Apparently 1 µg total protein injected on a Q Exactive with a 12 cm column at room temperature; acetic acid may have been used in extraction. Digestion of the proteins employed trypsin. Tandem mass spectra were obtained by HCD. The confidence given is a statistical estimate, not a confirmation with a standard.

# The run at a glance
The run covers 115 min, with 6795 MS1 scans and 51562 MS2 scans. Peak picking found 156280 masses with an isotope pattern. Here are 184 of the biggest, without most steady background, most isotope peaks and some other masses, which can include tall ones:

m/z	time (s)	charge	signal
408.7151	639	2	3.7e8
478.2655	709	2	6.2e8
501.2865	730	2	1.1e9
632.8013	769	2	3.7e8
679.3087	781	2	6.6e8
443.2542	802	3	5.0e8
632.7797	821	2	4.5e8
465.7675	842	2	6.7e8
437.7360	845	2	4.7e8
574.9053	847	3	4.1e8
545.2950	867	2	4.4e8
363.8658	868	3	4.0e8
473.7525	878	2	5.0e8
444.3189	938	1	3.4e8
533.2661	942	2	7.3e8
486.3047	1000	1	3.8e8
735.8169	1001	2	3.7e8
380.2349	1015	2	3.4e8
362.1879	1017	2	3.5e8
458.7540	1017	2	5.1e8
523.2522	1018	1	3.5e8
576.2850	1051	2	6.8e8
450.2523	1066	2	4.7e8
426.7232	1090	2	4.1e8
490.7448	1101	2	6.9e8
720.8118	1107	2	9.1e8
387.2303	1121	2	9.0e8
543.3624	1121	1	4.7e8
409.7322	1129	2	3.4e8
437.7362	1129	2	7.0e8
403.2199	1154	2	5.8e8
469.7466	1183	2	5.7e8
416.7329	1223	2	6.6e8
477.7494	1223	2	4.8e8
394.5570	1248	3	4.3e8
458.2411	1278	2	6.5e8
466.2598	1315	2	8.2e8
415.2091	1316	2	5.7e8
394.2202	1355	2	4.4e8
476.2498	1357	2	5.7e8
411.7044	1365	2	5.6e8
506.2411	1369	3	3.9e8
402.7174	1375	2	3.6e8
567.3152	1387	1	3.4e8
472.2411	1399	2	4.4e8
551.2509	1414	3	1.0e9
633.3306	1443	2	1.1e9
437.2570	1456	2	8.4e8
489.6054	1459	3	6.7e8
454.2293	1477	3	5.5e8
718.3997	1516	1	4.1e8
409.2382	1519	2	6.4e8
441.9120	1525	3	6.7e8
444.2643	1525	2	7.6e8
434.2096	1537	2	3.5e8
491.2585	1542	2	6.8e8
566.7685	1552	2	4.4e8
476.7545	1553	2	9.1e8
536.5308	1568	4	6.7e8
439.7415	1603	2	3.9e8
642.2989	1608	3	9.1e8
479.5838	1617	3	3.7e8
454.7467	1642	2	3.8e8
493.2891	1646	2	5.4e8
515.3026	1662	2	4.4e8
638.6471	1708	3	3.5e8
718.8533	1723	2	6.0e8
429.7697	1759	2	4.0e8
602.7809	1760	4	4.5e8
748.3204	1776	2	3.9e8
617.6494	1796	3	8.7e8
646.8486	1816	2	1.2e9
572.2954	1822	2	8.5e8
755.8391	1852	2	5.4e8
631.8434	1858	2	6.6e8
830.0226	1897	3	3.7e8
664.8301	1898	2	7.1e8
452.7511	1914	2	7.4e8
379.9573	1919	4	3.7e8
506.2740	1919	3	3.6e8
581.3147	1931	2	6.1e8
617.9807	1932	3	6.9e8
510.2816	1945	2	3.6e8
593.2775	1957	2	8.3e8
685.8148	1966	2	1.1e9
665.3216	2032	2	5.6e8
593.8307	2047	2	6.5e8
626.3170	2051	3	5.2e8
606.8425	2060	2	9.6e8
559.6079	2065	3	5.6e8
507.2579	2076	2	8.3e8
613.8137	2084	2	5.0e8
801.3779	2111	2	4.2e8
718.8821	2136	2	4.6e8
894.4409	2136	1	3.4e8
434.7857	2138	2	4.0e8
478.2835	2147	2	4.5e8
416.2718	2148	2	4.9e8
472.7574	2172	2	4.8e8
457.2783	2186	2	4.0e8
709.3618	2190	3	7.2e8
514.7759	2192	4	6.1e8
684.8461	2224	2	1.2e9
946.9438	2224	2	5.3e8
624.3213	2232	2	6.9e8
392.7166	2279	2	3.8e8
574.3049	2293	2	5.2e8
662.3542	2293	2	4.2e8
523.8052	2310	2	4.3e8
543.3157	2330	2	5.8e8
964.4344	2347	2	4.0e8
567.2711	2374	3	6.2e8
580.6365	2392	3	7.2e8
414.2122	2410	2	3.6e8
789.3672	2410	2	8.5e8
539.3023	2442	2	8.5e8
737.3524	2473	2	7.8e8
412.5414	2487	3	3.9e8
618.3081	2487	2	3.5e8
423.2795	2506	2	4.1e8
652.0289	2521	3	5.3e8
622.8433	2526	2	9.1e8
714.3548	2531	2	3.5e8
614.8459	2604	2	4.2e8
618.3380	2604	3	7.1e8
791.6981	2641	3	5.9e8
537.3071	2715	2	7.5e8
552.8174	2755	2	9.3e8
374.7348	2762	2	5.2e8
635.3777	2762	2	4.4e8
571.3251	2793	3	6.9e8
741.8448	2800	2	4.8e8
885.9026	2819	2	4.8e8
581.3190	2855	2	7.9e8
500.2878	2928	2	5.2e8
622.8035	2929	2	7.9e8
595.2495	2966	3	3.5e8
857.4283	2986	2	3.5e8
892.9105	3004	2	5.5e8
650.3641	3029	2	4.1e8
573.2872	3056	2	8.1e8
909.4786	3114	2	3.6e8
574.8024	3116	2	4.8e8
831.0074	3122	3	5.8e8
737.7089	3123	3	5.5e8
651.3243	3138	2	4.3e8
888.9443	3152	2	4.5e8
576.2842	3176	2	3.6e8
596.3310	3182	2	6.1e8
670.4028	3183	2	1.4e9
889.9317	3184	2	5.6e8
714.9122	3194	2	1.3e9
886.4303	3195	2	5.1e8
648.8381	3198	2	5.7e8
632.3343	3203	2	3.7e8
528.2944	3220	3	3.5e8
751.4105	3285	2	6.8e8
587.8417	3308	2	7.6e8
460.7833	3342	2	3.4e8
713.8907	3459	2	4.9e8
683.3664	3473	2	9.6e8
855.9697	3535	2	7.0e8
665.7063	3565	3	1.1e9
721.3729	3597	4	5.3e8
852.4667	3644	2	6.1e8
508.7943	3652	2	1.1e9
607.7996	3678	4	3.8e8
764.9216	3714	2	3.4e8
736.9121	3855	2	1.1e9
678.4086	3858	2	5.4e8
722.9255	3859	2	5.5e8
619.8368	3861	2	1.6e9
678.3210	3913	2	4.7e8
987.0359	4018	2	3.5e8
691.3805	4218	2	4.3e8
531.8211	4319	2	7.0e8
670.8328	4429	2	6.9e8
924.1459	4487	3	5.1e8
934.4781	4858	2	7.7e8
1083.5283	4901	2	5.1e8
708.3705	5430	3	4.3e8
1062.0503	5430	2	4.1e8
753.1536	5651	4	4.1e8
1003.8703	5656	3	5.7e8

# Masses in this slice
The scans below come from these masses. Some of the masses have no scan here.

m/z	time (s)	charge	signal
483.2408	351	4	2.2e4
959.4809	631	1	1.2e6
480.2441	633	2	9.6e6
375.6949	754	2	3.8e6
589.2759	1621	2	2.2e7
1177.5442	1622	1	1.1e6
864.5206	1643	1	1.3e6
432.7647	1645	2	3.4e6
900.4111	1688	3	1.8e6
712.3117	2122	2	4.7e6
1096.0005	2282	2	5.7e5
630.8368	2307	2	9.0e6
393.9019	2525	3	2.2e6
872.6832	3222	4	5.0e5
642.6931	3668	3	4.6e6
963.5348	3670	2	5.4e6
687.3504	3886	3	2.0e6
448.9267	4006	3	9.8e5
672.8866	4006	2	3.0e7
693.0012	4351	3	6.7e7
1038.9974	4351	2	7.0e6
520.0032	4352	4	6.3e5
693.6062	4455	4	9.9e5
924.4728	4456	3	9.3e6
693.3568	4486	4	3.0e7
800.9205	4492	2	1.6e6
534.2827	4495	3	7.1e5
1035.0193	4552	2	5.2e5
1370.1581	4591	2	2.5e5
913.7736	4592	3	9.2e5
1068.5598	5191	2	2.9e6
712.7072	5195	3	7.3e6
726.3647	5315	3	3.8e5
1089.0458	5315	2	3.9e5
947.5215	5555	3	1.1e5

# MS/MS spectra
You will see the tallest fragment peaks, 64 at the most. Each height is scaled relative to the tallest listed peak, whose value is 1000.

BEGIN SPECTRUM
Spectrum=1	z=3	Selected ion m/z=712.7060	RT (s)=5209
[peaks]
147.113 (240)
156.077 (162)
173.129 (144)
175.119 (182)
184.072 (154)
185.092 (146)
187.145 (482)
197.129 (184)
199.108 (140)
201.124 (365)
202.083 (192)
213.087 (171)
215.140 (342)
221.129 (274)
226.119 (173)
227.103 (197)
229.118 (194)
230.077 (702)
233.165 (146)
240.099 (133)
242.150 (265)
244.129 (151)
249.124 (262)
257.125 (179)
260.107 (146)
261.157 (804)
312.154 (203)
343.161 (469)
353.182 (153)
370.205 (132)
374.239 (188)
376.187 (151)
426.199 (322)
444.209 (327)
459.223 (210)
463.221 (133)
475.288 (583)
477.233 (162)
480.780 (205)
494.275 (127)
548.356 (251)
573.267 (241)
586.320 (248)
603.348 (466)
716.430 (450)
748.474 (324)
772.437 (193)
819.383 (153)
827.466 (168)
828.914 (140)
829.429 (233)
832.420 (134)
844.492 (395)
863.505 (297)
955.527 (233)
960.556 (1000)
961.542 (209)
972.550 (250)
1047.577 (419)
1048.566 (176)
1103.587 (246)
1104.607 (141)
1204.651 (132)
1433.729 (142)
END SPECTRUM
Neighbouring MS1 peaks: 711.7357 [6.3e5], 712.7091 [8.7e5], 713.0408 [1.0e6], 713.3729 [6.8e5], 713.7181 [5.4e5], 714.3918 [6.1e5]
Match: NDLTFLDLTMQQIQTLNK
How sure: 99%
Fragment annotation:
* 147.113 = y1
* 187.145 = int. LT-CO
* 197.129 = int. LT-H2O
* 201.124 = int. DL-CO
* 202.083 = a2
* 215.140 = int. LT
* 221.129 = int. TF-CO
* 229.118 = int. DL
* 230.077 = b2
* 242.150 = int. QI
* 244.129 = y2-NH3
* 249.124 = int. TF
* 257.125 = int. QQ
* 260.107 = int. MQ
* 261.157 = y2
* 343.161 = b3
* 374.239 = y3
* 376.187 = int. FLD
* 426.199 = b4-H2O
* 444.209 = b4
* 475.288 = y4
* 477.233 = int. DLTF
* 573.267 = b5-H2O
* 586.320 = y5-NH3
* 603.348 = y5
* 716.430 = y6
* 819.383 = b7
* 827.466 = y7-NH3
* 844.492 = y7
* 955.527 = y8-NH3
* 972.550 = y8
* 1103.587 = y9

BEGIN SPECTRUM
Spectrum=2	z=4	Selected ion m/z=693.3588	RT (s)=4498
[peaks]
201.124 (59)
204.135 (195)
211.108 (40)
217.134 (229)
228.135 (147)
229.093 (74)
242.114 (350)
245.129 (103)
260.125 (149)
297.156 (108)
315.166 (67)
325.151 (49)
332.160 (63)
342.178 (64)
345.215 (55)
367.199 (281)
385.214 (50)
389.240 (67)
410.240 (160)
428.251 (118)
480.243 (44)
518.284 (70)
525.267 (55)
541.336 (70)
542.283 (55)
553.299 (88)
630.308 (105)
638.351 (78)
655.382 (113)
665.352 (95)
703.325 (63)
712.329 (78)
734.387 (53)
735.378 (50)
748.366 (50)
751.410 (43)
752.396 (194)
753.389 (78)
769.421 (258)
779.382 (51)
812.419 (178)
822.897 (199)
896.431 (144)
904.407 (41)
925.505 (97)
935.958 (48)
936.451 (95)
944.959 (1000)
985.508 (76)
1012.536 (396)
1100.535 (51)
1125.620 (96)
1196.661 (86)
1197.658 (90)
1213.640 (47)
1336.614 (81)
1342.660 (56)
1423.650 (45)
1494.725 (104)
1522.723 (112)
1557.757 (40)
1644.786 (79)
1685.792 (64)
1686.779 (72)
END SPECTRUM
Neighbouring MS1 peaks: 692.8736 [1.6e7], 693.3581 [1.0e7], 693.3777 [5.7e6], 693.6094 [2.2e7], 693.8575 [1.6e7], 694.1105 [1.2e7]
Match: VQSLLNNIPFSSQEIDRFESVYGK
How sure: 99%
Fragment annotation:
* 201.124 = int. SL
* 204.135 = y2
* 211.108 = b2-NH3
* 217.134 = int. PF-CO
* 228.135 = b2
* 229.093 = int. NN
* 245.129 = int. PF
* 297.156 = b3-H2O
* 315.166 = b3
* 332.160 = int. PFS
* 342.178 = int. LNN
* 367.199 = y3
* 410.240 = b4-H2O
* 428.251 = b4
* 541.336 = b5
* 553.299 = y5
* 630.308 = y16+++
* 638.351 = b6-NH3
* 655.382 = b6
* 751.410 = b7-H2O
* 752.396 = b7-NH3
* 769.421 = b7
* 779.382 = y13++
* 822.897 = y14++
* 896.431 = y15++
* 935.958 = y16-H2O++
* 936.451 = y16-NH3++
* 944.959 = y16++
* 985.508 = y8
* 1100.535 = y9
* 1342.660 = y11
* 1557.757 = y13
* 1644.786 = y14
Probable co-eluting peptide: STAISLFFELEK (2+), giving b3 260.125, y3 389.240, y4 518.284, y5 665.352, y6 812.419, y7 925.505, y8 1012.536, y9 1125.620, y10 1196.661

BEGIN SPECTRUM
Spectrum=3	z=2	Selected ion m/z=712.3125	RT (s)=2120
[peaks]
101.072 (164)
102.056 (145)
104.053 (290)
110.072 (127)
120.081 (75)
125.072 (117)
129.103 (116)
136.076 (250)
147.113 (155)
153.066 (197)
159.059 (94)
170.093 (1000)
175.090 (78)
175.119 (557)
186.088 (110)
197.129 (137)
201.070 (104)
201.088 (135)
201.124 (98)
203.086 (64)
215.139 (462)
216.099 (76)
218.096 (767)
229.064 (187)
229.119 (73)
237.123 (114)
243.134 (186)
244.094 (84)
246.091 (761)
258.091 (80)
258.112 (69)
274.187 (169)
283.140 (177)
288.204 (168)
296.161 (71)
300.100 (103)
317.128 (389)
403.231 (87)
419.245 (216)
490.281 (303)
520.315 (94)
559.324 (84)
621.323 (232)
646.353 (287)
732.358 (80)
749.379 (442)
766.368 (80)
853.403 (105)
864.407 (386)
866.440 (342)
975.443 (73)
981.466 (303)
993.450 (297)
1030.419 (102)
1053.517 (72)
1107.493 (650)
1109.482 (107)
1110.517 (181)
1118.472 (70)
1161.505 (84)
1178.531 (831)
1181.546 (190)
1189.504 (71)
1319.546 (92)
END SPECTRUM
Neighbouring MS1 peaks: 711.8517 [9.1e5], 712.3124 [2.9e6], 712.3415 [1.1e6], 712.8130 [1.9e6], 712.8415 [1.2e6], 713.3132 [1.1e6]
Match: NMANEDQMAMIR
How sure: 99%
Fragment annotation:
* 101.072 = Imm-Q
* 102.056 = Imm-E
* 104.053 = Imm-M
* 175.090 = int. MA-CO
* 175.119 = y1
* 186.088 = int. AN
* 203.086 = int. MA
* 216.099 = int. NE-CO
* 218.096 = a2
* 229.064 = b2-NH3
* 244.094 = int. NE
* 246.091 = b2
* 288.204 = y2
* 300.100 = b3-NH3
* 317.128 = b3
* 419.245 = y3
* 490.281 = y4
* 621.323 = y5
* 732.358 = y6-NH3
* 749.379 = y6
* 864.407 = y7
* 975.443 = y8-H2O
* 993.450 = y8
* 1107.493 = y9
* 1161.505 = y10-NH3
* 1178.531 = y10

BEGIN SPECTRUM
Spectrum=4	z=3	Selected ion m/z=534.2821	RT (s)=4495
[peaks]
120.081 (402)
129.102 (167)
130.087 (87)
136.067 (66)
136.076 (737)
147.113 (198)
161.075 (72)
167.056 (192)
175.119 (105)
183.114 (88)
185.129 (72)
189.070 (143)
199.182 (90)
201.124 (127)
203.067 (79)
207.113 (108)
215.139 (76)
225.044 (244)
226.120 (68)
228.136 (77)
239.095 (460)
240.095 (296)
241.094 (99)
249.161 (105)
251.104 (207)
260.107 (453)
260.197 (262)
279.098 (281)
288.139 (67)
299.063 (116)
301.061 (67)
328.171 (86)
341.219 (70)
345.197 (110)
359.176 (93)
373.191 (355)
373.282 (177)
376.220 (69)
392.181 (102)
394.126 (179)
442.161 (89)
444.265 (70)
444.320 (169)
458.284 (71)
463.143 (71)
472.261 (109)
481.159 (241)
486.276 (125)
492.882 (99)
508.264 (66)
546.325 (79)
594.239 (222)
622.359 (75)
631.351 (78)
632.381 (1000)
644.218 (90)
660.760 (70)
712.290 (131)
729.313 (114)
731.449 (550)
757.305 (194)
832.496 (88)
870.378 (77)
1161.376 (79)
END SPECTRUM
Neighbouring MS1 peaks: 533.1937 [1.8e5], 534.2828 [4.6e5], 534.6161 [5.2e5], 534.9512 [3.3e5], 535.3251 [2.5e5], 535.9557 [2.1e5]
Match: LSDYDYLVGMALIK
How sure: 99%
Fragment annotation:
* 129.102 = y1-H2O
* 130.087 = y1-NH3
* 136.076 = Imm-Y
* 147.113 = y1
* 183.114 = b2-H2O
* 201.124 = b2
* 260.107 = int. GMA
* 260.197 = y2
* 288.139 = int. VGM
* 359.176 = int. VGMA
* 373.191 = int. GMAL
* 373.282 = y3
* 392.181 = int. DYL
* 394.126 = int. DYD
* 442.161 = int. YDY
* 444.320 = y4
* 481.159 = int. SDYD
* 594.239 = b5
* 632.381 = y6
* 729.313 = a6
* 731.449 = y7
* 757.305 = b6

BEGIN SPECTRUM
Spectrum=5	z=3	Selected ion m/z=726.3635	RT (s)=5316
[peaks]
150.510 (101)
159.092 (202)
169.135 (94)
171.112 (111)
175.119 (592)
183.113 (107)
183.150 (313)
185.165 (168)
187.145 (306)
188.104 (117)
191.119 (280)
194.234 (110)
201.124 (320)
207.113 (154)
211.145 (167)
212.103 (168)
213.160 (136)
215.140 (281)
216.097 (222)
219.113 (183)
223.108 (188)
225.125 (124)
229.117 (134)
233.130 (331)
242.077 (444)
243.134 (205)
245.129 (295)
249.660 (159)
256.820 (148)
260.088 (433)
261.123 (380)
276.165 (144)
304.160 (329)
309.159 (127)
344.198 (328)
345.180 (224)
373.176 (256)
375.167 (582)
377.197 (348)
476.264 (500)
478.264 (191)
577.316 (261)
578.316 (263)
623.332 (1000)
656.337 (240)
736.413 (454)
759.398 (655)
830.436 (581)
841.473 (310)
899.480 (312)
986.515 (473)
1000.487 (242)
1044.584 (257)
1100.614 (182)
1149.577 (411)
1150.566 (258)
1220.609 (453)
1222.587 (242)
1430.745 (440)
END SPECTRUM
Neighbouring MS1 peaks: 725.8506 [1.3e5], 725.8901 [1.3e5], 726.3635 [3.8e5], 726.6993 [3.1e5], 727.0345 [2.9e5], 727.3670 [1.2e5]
Match: GSDIPYNPLAYSYLFVAMR
How sure: 99%
Fragment annotation:
* 175.119 = y1
* 242.077 = b3-H2O
* 260.088 = b3
* 345.180 = a4
* 373.176 = b4
* 375.167 = int. PYN
* 377.197 = y3
* 476.264 = y4
* 623.332 = y5
* 656.337 = int. PYNPLA
* 736.413 = y6
* 899.480 = y7
* 986.515 = y8
* 1149.577 = y9
* 1220.609 = y10
* 1430.745 = y12

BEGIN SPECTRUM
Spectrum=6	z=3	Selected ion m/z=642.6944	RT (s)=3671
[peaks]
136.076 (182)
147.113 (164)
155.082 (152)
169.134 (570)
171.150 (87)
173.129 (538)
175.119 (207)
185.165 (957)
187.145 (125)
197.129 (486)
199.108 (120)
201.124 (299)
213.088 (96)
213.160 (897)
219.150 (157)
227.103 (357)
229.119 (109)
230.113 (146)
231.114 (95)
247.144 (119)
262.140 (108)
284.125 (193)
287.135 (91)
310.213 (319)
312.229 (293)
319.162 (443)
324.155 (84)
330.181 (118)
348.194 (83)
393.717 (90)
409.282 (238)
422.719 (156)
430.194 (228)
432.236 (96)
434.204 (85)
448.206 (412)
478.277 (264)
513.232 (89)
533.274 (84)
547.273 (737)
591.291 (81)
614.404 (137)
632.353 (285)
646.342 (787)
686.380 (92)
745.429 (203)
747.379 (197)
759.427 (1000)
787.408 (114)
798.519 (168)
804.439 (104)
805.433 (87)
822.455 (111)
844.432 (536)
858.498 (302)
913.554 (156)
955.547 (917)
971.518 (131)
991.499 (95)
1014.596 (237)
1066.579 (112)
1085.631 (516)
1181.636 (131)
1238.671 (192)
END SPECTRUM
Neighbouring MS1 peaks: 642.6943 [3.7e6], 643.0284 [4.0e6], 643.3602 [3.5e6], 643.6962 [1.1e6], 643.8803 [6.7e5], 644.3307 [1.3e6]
Match: LVVFTQGPEPVIVVEGDK
How sure: 99%
Fragment annotation:
* 147.113 = y1
* 155.082 = int. GP
* 169.134 = int. PV-CO
* 185.165 = a2
* 197.129 = int. PV
* 199.108 = int. PE-CO
* 201.124 = int. VE-CO
* 213.160 = b2
* 219.150 = int. VF-CO
* 227.103 = int. PE
* 229.119 = int. VE
* 230.113 = int. TQ
* 247.144 = int. VF
* 262.140 = y2
* 284.125 = int. GPE
* 287.135 = int. TQG
* 310.213 = int. PVI
* 312.229 = b3
* 319.162 = y3
* 324.155 = int. PEP
* 330.181 = int. VFT-H2O
* 348.194 = int. VFT
* 409.282 = int. PVIV
* 430.194 = y4-H2O
* 434.204 = int. FTQG
* 448.206 = y4
* 478.277 = y9++
* 547.273 = y5
* 646.342 = y6
* 745.429 = b7
* 759.427 = y7
* 858.498 = y8
* 955.547 = y9
* 971.518 = b9
* 1066.579 = y10-H2O
* 1181.636 = y11
* 1238.671 = y12

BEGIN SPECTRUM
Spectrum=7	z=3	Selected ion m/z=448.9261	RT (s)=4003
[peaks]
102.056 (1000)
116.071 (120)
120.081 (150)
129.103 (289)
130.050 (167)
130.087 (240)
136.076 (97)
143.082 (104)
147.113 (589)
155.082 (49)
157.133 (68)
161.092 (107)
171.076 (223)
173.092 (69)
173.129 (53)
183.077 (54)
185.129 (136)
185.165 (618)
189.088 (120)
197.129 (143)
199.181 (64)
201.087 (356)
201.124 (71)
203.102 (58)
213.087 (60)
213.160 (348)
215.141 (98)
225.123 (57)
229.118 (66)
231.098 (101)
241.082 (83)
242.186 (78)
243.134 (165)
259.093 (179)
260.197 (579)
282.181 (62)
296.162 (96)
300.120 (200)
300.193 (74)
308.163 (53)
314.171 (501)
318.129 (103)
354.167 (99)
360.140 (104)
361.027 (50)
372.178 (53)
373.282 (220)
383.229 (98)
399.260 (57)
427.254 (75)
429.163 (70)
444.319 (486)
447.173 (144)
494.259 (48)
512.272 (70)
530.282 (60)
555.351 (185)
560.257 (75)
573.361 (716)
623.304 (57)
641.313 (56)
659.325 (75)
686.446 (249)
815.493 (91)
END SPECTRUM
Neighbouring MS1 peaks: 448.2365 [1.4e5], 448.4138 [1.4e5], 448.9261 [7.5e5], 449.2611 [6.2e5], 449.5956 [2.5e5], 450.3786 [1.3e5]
Match: VLSTEEIEALLK
How sure: 99%
Fragment annotation:
* 102.056 = Imm-E
* 129.103 = y1-H2O
* 130.087 = y1-NH3
* 147.113 = y1
* 157.133 = int. AL-CO
* 161.092 = int. ST-CO
* 171.076 = int. ST-H2O
* 173.092 = int. EA-CO
* 173.129 = int. LS-CO
* 183.077 = int. EA-H2O
* 185.129 = int. AL
* 185.165 = a2
* 189.088 = int. ST
* 201.087 = int. EA
* 201.124 = int. LS
* 203.102 = int. TE-CO
* 213.087 = int. TE-H2O
* 213.160 = b2
* 215.141 = int. EI-CO
* 225.123 = int. EI-H2O
* 231.098 = int. TE
* 241.082 = int. EE-H2O
* 242.186 = y2-H2O
* 243.134 = int. EI
* 259.093 = int. EE
* 260.197 = y2
* 282.181 = b3-H2O
* 296.162 = int. IEA-H2O
* 300.120 = int. STE-H2O
* 300.193 = b3
* 314.171 = int. IEA
* 318.129 = int. STE
* 354.167 = int. EEI-H2O
* 360.140 = int. TEE
* 372.178 = int. EEI
* 373.282 = y3
* 383.229 = b4-H2O
* 427.254 = int. IEAL
* 444.319 = y4
* 447.173 = int. STEE
* 512.272 = b5-H2O
* 530.282 = b5
* 555.351 = y5-H2O
* 573.361 = y5
* 641.313 = b6-H2O
* 659.325 = b6
* 686.446 = y6
* 815.493 = y7

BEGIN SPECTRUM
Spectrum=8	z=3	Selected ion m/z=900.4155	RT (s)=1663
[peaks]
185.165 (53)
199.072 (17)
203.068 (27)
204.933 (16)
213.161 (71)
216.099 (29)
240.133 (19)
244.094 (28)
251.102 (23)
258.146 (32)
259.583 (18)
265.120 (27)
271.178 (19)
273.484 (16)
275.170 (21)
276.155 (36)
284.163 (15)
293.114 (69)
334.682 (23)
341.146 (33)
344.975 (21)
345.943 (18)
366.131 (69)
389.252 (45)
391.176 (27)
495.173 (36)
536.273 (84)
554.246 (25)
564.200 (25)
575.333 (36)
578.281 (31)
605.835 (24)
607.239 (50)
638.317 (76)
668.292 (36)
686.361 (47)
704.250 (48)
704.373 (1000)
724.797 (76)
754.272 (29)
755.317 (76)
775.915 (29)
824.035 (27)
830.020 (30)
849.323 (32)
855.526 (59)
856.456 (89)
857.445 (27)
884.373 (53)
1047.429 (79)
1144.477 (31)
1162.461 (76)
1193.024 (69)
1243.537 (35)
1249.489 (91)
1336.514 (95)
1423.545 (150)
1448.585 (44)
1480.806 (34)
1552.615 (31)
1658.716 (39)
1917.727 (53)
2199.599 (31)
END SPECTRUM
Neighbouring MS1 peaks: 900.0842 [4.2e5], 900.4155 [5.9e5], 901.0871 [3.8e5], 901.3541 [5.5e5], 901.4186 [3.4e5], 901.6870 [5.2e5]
Match: LVTPNEEEKPLPGEGDDNGESSEQK picked at isotope +1
How sure: 90%
Fragment annotation:
* 185.165 = a2
* 213.161 = b2
* 258.146 = y2-NH3
* 275.170 = y2
* 578.281 = y5
* 724.797 = y14++
* 1193.024 = y22++
* 1243.537 = y23++
* 1448.585 = y14
* 1658.716 = y16

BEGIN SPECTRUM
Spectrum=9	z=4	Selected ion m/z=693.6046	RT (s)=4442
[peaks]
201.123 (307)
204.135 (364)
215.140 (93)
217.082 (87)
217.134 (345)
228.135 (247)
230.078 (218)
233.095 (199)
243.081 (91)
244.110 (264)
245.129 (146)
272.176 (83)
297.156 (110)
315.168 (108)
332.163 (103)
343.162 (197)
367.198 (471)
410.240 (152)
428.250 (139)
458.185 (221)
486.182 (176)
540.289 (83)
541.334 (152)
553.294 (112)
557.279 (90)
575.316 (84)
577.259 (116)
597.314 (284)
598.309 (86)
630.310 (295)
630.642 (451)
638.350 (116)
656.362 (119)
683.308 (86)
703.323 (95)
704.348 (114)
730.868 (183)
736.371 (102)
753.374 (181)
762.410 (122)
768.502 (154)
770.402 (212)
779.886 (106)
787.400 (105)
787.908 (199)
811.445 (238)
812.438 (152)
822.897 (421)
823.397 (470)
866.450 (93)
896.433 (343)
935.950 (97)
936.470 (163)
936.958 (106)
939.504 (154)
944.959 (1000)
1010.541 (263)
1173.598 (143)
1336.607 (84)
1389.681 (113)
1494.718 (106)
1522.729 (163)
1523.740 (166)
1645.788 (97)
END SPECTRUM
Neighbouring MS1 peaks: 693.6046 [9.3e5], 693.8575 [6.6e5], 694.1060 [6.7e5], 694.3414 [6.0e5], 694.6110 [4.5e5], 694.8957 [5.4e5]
Relative to scan 2, this peptide measures about 0.98 Da heavier. The peaks in common include that scan's b5, y2, y3, y5, y14++, y15++, y16++ and y16+++. Moved by the same mass: scan 2's b6 to 656.362, b7 to 770.402.
Match: VQSLLN[Deamidated]NIPFSSQEIDRFESVYGK
How sure: 90%
Next best: VQSLLNN[Deamidated]IPFSSQEIDRFESVYGK (10%)
Localization is not certain.
Fragment annotation for the leading candidate:
* 204.135 = y2
* 228.135 = b2
* 297.156 = b3-H2O
* 315.168 = b3
* 332.163 = int. PFS
* 343.162 = int. LN[Deamidated]N
* 367.198 = y3
* 410.240 = b4-H2O
* 428.250 = b4
* 541.334 = b5
* 553.294 = y5
* 598.309 = y10-H2O++
* 630.310 = y16+++
* 630.642 = y16+++ 13C
* 638.350 = b6-H2O
* 656.362 = b6
* 753.374 = b7-NH3
* 770.402 = b7
* 822.897 = y14++
* 823.397 = y14++ 13C
* 896.433 = y15++
* 935.950 = y16-H2O++
* 944.959 = y16++

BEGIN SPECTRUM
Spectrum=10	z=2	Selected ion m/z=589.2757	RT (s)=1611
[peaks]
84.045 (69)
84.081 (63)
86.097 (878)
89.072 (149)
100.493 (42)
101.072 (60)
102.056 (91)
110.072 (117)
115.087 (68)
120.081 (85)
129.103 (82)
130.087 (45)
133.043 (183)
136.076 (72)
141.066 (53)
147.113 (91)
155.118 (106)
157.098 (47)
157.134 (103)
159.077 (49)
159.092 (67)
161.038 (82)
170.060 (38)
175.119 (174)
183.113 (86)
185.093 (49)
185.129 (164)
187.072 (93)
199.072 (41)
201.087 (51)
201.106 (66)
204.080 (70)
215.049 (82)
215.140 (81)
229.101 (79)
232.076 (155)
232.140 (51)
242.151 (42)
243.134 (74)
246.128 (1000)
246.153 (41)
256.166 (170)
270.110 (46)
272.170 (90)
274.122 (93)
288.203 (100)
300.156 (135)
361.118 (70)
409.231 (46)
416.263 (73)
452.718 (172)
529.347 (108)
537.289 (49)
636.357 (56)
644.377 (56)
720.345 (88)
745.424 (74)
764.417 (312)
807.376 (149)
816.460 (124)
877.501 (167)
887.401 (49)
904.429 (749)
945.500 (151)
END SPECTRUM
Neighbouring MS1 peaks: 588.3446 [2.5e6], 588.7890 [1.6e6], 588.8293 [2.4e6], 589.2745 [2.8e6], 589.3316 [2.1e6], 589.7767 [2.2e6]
Match: C[Carbamidomethyl]LPSSNSWAR
How sure: 99%
Fragment annotation:
* 86.097 = Imm-L/I
* 133.043 = a1
* 157.098 = int. PS-CO
* 159.092 = Imm-W
* 175.119 = y1
* 185.093 = int. PS
* 246.128 = a2
* 246.153 = y2
* 274.122 = b2
* 452.718 = y8++
* 720.345 = y6
* 807.376 = y7
* 887.401 = y8-NH3
* 904.429 = y8

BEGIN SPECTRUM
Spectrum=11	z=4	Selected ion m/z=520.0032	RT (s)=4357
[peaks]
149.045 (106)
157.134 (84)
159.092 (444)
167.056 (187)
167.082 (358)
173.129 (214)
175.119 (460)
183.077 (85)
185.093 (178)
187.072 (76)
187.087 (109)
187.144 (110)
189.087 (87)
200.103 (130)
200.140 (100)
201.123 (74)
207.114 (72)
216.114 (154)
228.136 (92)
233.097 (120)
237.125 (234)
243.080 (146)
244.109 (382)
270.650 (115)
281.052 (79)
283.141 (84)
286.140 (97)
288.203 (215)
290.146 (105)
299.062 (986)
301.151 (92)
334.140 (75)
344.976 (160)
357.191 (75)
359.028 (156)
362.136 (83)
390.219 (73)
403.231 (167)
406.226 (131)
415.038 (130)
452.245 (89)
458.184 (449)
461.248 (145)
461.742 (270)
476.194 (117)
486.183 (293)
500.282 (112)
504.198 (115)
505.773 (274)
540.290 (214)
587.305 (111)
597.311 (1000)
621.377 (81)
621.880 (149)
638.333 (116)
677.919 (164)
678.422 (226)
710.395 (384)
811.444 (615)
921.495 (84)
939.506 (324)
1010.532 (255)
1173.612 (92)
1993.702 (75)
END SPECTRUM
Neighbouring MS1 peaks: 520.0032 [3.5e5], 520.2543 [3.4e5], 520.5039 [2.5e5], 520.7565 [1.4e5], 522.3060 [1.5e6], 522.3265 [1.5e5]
Match: EMGWIADTYAQTIGHLDR
How sure: 99%
Fragment annotation:
* 159.092 = Imm-W
* 175.119 = y1
* 187.072 = int. AD
* 200.103 = int. AQ
* 216.114 = int. GW-CO
* 233.097 = a2
* 243.080 = b2-H2O
* 244.109 = int. GW
* 270.650 = y4++
* 283.141 = int. AQT-H2O
* 290.146 = y2
* 301.151 = int. AQT
* 357.191 = int. GWI
* 403.231 = y3
* 406.226 = y7++
* 461.248 = y8-H2O++
* 461.742 = y8-NH3++
* 486.183 = b4-H2O
* 505.773 = y9++
* 540.290 = y4
* 587.305 = y10++
* 597.311 = y5
* 710.395 = y6
* 811.444 = y7
* 921.495 = y8-H2O
* 939.506 = y8
* 1010.532 = y9
* 1173.612 = y10

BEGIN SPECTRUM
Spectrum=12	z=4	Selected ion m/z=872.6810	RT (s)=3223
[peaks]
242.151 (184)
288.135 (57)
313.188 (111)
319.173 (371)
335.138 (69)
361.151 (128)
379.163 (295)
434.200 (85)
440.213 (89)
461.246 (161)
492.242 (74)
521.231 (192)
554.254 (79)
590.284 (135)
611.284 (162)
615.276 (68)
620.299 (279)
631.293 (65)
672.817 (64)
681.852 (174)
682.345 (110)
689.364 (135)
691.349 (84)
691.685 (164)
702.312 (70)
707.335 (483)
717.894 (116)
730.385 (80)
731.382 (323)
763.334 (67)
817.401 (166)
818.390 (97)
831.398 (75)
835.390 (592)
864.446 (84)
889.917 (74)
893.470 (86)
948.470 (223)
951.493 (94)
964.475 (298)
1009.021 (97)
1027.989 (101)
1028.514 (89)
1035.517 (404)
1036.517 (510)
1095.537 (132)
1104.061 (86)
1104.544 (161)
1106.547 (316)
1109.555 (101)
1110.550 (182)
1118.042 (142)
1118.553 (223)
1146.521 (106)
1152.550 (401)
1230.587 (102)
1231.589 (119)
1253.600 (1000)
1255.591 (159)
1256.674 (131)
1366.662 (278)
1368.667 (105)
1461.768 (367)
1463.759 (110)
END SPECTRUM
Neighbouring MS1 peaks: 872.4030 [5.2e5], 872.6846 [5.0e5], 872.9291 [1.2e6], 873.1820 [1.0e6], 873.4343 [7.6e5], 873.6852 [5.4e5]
Match: IQAVYHVTQHANVPLNDNGYFASLQSVSDGSR
How sure: 99%
Fragment annotation:
* 242.151 = b2
* 313.188 = b3
* 319.173 = y3
* 335.138 = int. NGY
* 434.200 = y4
* 440.213 = int. PLND
* 521.231 = y5
* 554.254 = int. PLNDN
* 620.299 = y6
* 681.852 = b12++
* 691.349 = b19+++
* 691.685 = b19+++ 13C
* 707.335 = y7
* 731.382 = b13++
* 818.390 = b22+++
* 835.390 = y8
* 893.470 = b16++
* 948.470 = y9
* 1027.989 = b19-NH3++
* 1035.517 = y10
* 1036.517 = b19++
* 1106.547 = y11
* 1109.555 = b20-NH3++
* 1118.042 = b20++
* 1118.553 = b20++ 13C
* 1253.600 = y12
* 1461.768 = b13
Probable co-eluting peptide: NTYITGMFQVEGGTAR (2+), giving b3 379.163, y5 461.246, b4 492.242, y11 1152.550

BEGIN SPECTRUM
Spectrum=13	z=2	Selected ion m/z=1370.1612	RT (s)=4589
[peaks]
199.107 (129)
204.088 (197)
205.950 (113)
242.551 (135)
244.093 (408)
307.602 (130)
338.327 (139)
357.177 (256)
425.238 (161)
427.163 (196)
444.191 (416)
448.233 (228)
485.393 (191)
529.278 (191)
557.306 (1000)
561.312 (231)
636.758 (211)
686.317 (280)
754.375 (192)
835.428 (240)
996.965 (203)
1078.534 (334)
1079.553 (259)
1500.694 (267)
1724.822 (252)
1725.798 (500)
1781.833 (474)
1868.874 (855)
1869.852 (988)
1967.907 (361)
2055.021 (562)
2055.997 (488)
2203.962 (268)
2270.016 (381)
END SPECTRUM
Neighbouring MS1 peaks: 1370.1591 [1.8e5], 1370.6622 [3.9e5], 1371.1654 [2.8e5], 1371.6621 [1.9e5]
Match: AGDLLGSGTVSGPEEGAYGSMLELSWR
How sure: 90%
Fragment annotation:
* 244.093 = b3
* 357.177 = b4
* 448.233 = y3
* 561.312 = y4
* 754.375 = b9-H2O
* 1078.534 = y9
* 1724.822 = y15
* 1781.833 = y16
* 1868.874 = y17
* 1967.907 = y18
* 2270.016 = y22

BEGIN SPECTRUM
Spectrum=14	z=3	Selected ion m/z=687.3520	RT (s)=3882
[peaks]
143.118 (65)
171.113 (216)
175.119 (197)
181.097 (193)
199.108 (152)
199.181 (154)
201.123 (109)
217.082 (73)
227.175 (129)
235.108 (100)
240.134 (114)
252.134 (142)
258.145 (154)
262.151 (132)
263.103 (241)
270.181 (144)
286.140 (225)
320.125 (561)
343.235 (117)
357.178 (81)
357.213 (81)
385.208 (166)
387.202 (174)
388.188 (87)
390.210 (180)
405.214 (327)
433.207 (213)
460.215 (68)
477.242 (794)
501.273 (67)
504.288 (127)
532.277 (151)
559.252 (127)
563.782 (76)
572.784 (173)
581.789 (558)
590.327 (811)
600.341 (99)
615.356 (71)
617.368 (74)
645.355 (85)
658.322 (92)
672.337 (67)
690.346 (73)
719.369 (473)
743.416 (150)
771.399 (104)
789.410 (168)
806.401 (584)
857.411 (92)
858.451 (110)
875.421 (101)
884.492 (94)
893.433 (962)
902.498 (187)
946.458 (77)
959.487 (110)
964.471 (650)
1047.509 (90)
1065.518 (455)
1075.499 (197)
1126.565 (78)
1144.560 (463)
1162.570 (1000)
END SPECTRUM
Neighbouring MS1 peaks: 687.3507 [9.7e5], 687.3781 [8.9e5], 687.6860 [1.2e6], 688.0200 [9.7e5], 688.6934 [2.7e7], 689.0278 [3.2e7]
Match: IIILDEADSMTDGAQQALR
How sure: 80%
Fragment annotation:
* 175.119 = y1
* 199.181 = a2
* 227.175 = b2
* 615.356 = y5
* 743.416 = y7
* 858.451 = y8
* 959.487 = y9

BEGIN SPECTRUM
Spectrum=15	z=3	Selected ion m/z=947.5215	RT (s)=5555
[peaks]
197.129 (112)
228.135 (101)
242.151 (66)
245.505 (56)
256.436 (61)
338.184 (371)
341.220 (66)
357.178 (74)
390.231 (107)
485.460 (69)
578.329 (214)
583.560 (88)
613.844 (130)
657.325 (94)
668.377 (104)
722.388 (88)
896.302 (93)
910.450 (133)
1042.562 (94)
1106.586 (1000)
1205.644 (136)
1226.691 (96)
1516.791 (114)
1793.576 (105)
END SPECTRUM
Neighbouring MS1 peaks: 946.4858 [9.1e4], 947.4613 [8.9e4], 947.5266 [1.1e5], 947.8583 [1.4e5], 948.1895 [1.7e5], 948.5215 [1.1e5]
Match: IGGLMTISTPAIAVFYVPVTSGVIDYR
How sure: 90%
Fragment annotation:
* 197.129 = int. VP
* 228.135 = b3
* 338.184 = y2
* 341.220 = b4
* 357.178 = int. STPA
* 668.377 = b7-H2O
* 722.388 = y6
* 1042.562 = b11
* 1106.586 = y10
* 1205.644 = y11
* 1226.691 = b13

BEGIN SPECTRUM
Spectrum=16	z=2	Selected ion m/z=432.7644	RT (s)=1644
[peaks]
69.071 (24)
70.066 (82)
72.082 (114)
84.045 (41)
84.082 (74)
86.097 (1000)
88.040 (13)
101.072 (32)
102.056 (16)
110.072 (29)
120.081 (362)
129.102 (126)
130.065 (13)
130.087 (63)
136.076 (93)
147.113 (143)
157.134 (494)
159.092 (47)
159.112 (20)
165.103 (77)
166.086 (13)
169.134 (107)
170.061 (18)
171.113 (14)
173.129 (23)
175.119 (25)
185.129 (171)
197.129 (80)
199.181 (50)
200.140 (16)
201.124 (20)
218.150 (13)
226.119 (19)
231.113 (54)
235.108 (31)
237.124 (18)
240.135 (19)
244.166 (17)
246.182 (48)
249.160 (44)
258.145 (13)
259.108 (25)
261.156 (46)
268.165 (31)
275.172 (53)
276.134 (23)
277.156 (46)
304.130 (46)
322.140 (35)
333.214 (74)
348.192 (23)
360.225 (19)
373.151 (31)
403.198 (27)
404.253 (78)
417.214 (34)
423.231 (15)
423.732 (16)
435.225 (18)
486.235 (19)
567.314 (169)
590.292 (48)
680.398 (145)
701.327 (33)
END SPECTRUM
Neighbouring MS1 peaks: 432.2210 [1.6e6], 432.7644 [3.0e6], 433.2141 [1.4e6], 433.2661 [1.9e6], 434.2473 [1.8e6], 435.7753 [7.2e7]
Match: ALIYASVK
How sure: 99%
Fragment annotation:
* 72.082 = Imm-V
* 84.082 = Imm-K-NH3
* 86.097 = Imm-L/I
* 129.102 = y1-H2O
* 130.087 = y1-NH3
* 136.076 = Imm-Y
* 147.113 = y1
* 157.134 = a2
* 185.129 = b2
* 235.108 = int. YA
* 240.135 = int. ASV-H2O
* 246.182 = y2
* 249.160 = int. IY-CO
* 258.145 = int. ASV
* 277.156 = int. IY
* 304.130 = int. YAS-H2O
* 322.140 = int. YAS
* 333.214 = y3
* 348.192 = int. IYA
* 404.253 = y4
* 435.225 = int. IYAS
* 567.314 = y5
* 680.398 = y6

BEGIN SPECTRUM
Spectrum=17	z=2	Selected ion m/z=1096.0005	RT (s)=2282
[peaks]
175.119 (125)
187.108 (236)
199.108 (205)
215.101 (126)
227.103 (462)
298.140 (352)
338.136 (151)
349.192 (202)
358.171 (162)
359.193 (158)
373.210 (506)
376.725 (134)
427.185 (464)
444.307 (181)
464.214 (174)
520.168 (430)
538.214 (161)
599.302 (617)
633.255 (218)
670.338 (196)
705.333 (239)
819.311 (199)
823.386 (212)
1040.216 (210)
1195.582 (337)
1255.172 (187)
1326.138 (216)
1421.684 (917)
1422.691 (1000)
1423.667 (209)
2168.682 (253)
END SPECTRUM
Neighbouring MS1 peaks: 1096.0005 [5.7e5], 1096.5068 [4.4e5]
Match: DVEPEAEPEPEADIAPEPEK
How sure: 90%
Fragment annotation:
* 187.108 = a2
* 215.101 = b2
* 298.140 = int. PEA
* 373.210 = y3
* 599.302 = y5
* 670.338 = y6
* 1195.582 = y11
* 1421.684 = y13
* 1422.691 = y13 13C

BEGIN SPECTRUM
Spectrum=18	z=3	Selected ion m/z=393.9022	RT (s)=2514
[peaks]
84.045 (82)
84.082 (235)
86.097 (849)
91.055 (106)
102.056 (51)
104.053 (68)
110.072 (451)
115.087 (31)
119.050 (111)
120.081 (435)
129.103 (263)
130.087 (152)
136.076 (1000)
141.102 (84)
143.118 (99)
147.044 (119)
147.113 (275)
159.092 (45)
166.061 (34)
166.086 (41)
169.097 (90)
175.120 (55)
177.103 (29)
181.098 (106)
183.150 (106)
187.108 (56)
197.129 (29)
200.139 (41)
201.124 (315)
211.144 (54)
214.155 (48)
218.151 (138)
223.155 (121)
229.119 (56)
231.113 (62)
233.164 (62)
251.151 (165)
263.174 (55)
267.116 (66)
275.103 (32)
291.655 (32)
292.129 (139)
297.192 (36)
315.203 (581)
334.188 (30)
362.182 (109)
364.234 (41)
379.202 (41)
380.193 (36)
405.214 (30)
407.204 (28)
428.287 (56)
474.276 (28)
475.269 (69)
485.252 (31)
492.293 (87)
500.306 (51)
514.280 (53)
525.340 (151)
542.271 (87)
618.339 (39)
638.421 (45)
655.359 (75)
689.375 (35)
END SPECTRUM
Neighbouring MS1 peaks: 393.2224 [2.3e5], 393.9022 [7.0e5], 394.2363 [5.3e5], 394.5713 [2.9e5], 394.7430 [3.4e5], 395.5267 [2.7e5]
Match: YQIHLPLPAK
How sure: 99%
Fragment annotation:
* 84.045 = Imm-Q-NH3
* 84.082 = Imm-K-NH3
* 86.097 = Imm-L/I
* 110.072 = Imm-H
* 129.103 = y1-H2O
* 130.087 = y1-NH3
* 136.076 = Imm-Y
* 141.102 = int. PA-CO
* 147.113 = y1
* 169.097 = int. PA
* 183.150 = int. LP-CO
* 200.139 = y2-H2O
* 201.124 = y2-NH3
* 211.144 = int. LP
* 218.151 = y2
* 223.155 = int. IH-CO
* 251.151 = int. IH
* 263.174 = y5++
* 275.103 = b2-NH3
* 292.129 = b2
* 297.192 = y3-H2O
* 315.203 = y3
* 364.234 = int. IHL
* 405.214 = b3
* 428.287 = y4
* 492.293 = int. QIHL
* 500.306 = y9-NH3++
* 514.280 = a4
* 525.340 = y5
* 542.271 = b4
* 638.421 = y6
* 655.359 = b5

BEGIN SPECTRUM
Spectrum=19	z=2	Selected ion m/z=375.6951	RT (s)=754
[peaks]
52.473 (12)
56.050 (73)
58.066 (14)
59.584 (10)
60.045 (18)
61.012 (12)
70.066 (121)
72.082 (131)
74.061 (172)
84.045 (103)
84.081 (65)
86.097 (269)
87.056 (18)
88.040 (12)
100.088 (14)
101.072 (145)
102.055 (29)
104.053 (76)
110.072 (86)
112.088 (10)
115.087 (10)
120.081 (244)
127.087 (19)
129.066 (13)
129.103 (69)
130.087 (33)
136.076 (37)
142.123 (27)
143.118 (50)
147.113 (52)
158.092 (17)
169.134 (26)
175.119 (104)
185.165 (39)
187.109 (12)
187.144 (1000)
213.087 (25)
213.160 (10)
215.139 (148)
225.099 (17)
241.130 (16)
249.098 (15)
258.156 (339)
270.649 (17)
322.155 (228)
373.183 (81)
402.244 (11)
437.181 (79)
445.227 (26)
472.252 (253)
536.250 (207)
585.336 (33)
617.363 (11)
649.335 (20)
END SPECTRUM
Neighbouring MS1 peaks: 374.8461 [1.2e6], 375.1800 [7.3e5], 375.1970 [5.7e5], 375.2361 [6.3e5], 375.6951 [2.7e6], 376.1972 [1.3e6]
Match: TLTC[Carbamidomethyl]AGK
How sure: 35%
Fragment annotation:
* 74.061 = a1
* 84.081 = Imm-K-NH3
* 86.097 = Imm-L/I
* 101.072 = int. AG-CO
* 129.066 = int. AG
* 129.103 = y1-H2O
* 130.087 = y1-NH3
* 147.113 = y1
* 187.109 = y2-NH3
* 187.144 = a2
* 215.139 = b2
* 536.250 = y5
* 649.335 = y6

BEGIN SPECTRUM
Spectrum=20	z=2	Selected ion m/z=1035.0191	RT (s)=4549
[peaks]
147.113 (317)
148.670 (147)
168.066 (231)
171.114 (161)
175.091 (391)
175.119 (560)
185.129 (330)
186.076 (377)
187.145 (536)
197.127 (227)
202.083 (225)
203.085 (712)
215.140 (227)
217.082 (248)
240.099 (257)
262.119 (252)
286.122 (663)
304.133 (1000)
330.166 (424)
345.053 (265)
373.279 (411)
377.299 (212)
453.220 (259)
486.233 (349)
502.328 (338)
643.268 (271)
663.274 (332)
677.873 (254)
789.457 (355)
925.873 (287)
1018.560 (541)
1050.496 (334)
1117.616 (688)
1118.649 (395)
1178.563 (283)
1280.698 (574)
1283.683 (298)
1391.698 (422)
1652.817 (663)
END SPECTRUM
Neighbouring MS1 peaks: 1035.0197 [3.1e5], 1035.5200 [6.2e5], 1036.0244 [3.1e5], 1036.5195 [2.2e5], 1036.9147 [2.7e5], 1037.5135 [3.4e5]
Match: MATIDEQYVTQTWELLK
How sure: 99%
Fragment annotation:
* 147.113 = y1
* 175.091 = a2
* 187.145 = int. TI-CO
* 197.127 = int. TI-H2O
* 203.085 = b2
* 215.140 = int. TI
* 286.122 = b3-H2O
* 304.133 = b3
* 330.166 = int. TID
* 373.279 = y3
* 502.328 = y4
* 643.268 = b6-H2O
* 789.457 = y6
* 1018.560 = y8
* 1117.616 = y9
* 1280.698 = y10
* 1391.698 = y11-NH3
* 1652.817 = y13

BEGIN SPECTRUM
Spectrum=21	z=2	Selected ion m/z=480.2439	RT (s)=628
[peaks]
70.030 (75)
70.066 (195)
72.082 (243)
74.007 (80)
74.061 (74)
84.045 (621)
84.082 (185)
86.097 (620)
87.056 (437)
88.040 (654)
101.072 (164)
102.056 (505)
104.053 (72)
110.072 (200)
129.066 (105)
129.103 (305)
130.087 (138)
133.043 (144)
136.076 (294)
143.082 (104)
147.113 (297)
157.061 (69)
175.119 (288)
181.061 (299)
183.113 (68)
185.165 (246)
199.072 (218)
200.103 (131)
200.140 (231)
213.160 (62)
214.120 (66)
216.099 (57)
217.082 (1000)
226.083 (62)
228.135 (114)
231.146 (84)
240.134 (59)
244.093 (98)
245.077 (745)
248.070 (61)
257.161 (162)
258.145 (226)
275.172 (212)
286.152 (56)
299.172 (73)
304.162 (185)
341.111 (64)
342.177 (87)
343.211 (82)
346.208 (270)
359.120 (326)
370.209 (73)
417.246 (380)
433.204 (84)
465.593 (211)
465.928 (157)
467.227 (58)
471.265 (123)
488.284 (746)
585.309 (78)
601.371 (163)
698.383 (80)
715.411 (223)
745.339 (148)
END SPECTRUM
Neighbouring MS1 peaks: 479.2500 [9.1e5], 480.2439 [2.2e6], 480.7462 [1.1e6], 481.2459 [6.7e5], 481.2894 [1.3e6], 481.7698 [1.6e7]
Match: DENIAAAQK
How sure: 99%
Fragment annotation:
* 84.045 = Imm-E-H2O
* 84.082 = Imm-K-NH3
* 86.097 = Imm-L/I
* 87.056 = Imm-N
* 88.040 = a1
* 101.072 = Imm-Q
* 102.056 = Imm-E
* 129.103 = y1-H2O
* 130.087 = y1-NH3
* 143.082 = int. AA
* 147.113 = y1
* 200.103 = int. AQ
* 200.140 = int. NI-CO
* 214.120 = int. AAA
* 216.099 = int. EN-CO
* 217.082 = a2
* 226.083 = int. EN-H2O
* 228.135 = int. NI
* 244.093 = int. EN
* 245.077 = b2
* 257.161 = y2-H2O
* 258.145 = y2-NH3
* 275.172 = y2
* 299.172 = int. NIA
* 341.111 = b3-H2O
* 342.177 = int. AAAQ
* 346.208 = y3
* 359.120 = b3
* 370.209 = int. NIAA
* 417.246 = y4
* 488.284 = y5
* 601.371 = y6
* 698.383 = y7-NH3
* 715.411 = y7

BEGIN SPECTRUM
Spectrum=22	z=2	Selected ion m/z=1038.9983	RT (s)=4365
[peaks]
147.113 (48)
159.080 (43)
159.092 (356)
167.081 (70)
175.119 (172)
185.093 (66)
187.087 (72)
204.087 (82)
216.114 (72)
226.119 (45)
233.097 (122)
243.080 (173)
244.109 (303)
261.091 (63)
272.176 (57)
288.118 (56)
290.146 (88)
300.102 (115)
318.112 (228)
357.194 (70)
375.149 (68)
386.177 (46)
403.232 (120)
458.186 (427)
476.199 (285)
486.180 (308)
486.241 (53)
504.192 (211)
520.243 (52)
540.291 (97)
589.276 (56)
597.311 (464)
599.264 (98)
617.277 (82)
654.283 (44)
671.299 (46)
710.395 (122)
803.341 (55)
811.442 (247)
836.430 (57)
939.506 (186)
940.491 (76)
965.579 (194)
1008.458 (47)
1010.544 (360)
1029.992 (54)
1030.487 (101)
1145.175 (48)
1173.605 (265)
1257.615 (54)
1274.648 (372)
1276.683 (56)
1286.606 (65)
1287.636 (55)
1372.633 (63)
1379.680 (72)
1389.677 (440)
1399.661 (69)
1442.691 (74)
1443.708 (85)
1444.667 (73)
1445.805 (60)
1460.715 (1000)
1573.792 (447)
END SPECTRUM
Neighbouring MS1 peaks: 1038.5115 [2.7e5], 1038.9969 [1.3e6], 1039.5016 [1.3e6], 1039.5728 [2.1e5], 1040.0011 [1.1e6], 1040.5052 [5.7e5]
The same neutral mass as scan 11, in a different charge state and at about the same time. Shared peaks include that scan's y3, y4, y5, y6, y7, y8, y9 and y10.
Match: EMGWIADTYAQTIGHLDR
How sure: 99%
Fragment annotation:
* 159.092 = Imm-W
* 175.119 = y1
* 216.114 = int. GW-CO
* 233.097 = a2
* 243.080 = b2-H2O
* 244.109 = int. GW
* 261.091 = b2
* 288.118 = int. ADT
* 290.146 = y2
* 300.102 = b3-H2O
* 318.112 = b3
* 357.194 = int. GWI
* 375.149 = int. MGW
* 403.232 = y3
* 476.199 = a4
* 486.180 = b4-H2O
* 504.192 = b4
* 540.291 = y4
* 597.311 = y5
* 599.264 = b5-H2O
* 617.277 = b5
* 710.395 = y6
* 803.341 = b7
* 811.442 = y7
* 939.506 = y8
* 1010.544 = y9
* 1029.992 = precursor-H2O++
* 1030.487 = precursor-NH3++
* 1173.605 = y10
* 1257.615 = y11-NH3
* 1274.648 = y11
* 1389.677 = y12
* 1442.691 = y13-H2O
* 1460.715 = y13
* 1573.792 = y14

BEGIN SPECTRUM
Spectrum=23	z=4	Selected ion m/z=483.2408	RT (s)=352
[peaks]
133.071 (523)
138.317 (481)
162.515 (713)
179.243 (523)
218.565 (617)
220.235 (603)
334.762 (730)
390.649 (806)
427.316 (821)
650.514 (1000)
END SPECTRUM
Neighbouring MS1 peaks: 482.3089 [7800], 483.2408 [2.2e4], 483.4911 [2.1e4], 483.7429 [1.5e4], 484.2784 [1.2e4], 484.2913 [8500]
Match: none found

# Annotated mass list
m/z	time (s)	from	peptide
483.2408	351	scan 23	unassigned
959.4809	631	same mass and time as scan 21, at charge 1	DENIAAAQK
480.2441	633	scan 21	DENIAAAQK
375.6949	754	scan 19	TLTC[Carbamidomethyl]AGK (only a guess)
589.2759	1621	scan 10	C[Carbamidomethyl]LPSSNSWAR
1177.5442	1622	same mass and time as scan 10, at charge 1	C[Carbamidomethyl]LPSSNSWAR
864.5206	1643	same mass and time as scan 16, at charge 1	ALIYASVK
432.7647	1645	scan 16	ALIYASVK
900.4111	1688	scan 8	LVTPNEEEKPLPGEGDDNGESSEQK picked at isotope +1
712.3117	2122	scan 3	NMANEDQMAMIR
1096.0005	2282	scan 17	DVEPEAEPEPEADIAPEPEK
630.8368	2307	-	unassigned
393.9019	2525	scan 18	YQIHLPLPAK
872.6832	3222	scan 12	IQAVYHVTQHANVPLNDNGYFASLQSVSDGSR
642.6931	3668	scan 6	LVVFTQGPEPVIVVEGDK
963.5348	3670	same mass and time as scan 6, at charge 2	LVVFTQGPEPVIVVEGDK
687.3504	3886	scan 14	IIILDEADSMTDGAQQALR (uncertain)
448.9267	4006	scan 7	VLSTEEIEALLK
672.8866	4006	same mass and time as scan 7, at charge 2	VLSTEEIEALLK
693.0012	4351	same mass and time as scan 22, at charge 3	EMGWIADTYAQTIGHLDR
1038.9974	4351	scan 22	EMGWIADTYAQTIGHLDR
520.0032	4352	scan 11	EMGWIADTYAQTIGHLDR
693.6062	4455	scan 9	VQSLLN[Deamidated]NIPFSSQEIDRFESVYGK (site uncertain)
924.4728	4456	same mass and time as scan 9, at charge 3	VQSLLN[Deamidated]NIPFSSQEIDRFESVYGK (site uncertain)
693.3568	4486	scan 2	VQSLLNNIPFSSQEIDRFESVYGK
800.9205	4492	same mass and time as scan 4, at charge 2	LSDYDYLVGMALIK
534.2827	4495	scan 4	LSDYDYLVGMALIK
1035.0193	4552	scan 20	MATIDEQYVTQTWELLK
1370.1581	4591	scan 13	AGDLLGSGTVSGPEEGAYGSMLELSWR
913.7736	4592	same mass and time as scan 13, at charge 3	AGDLLGSGTVSGPEEGAYGSMLELSWR
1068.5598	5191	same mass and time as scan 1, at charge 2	NDLTFLDLTMQQIQTLNK
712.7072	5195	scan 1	NDLTFLDLTMQQIQTLNK
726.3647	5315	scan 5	GSDIPYNPLAYSYLFVAMR
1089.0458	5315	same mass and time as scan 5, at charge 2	GSDIPYNPLAYSYLFVAMR
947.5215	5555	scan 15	IGGLMTISTPAIAVFYVPVTSGVIDYR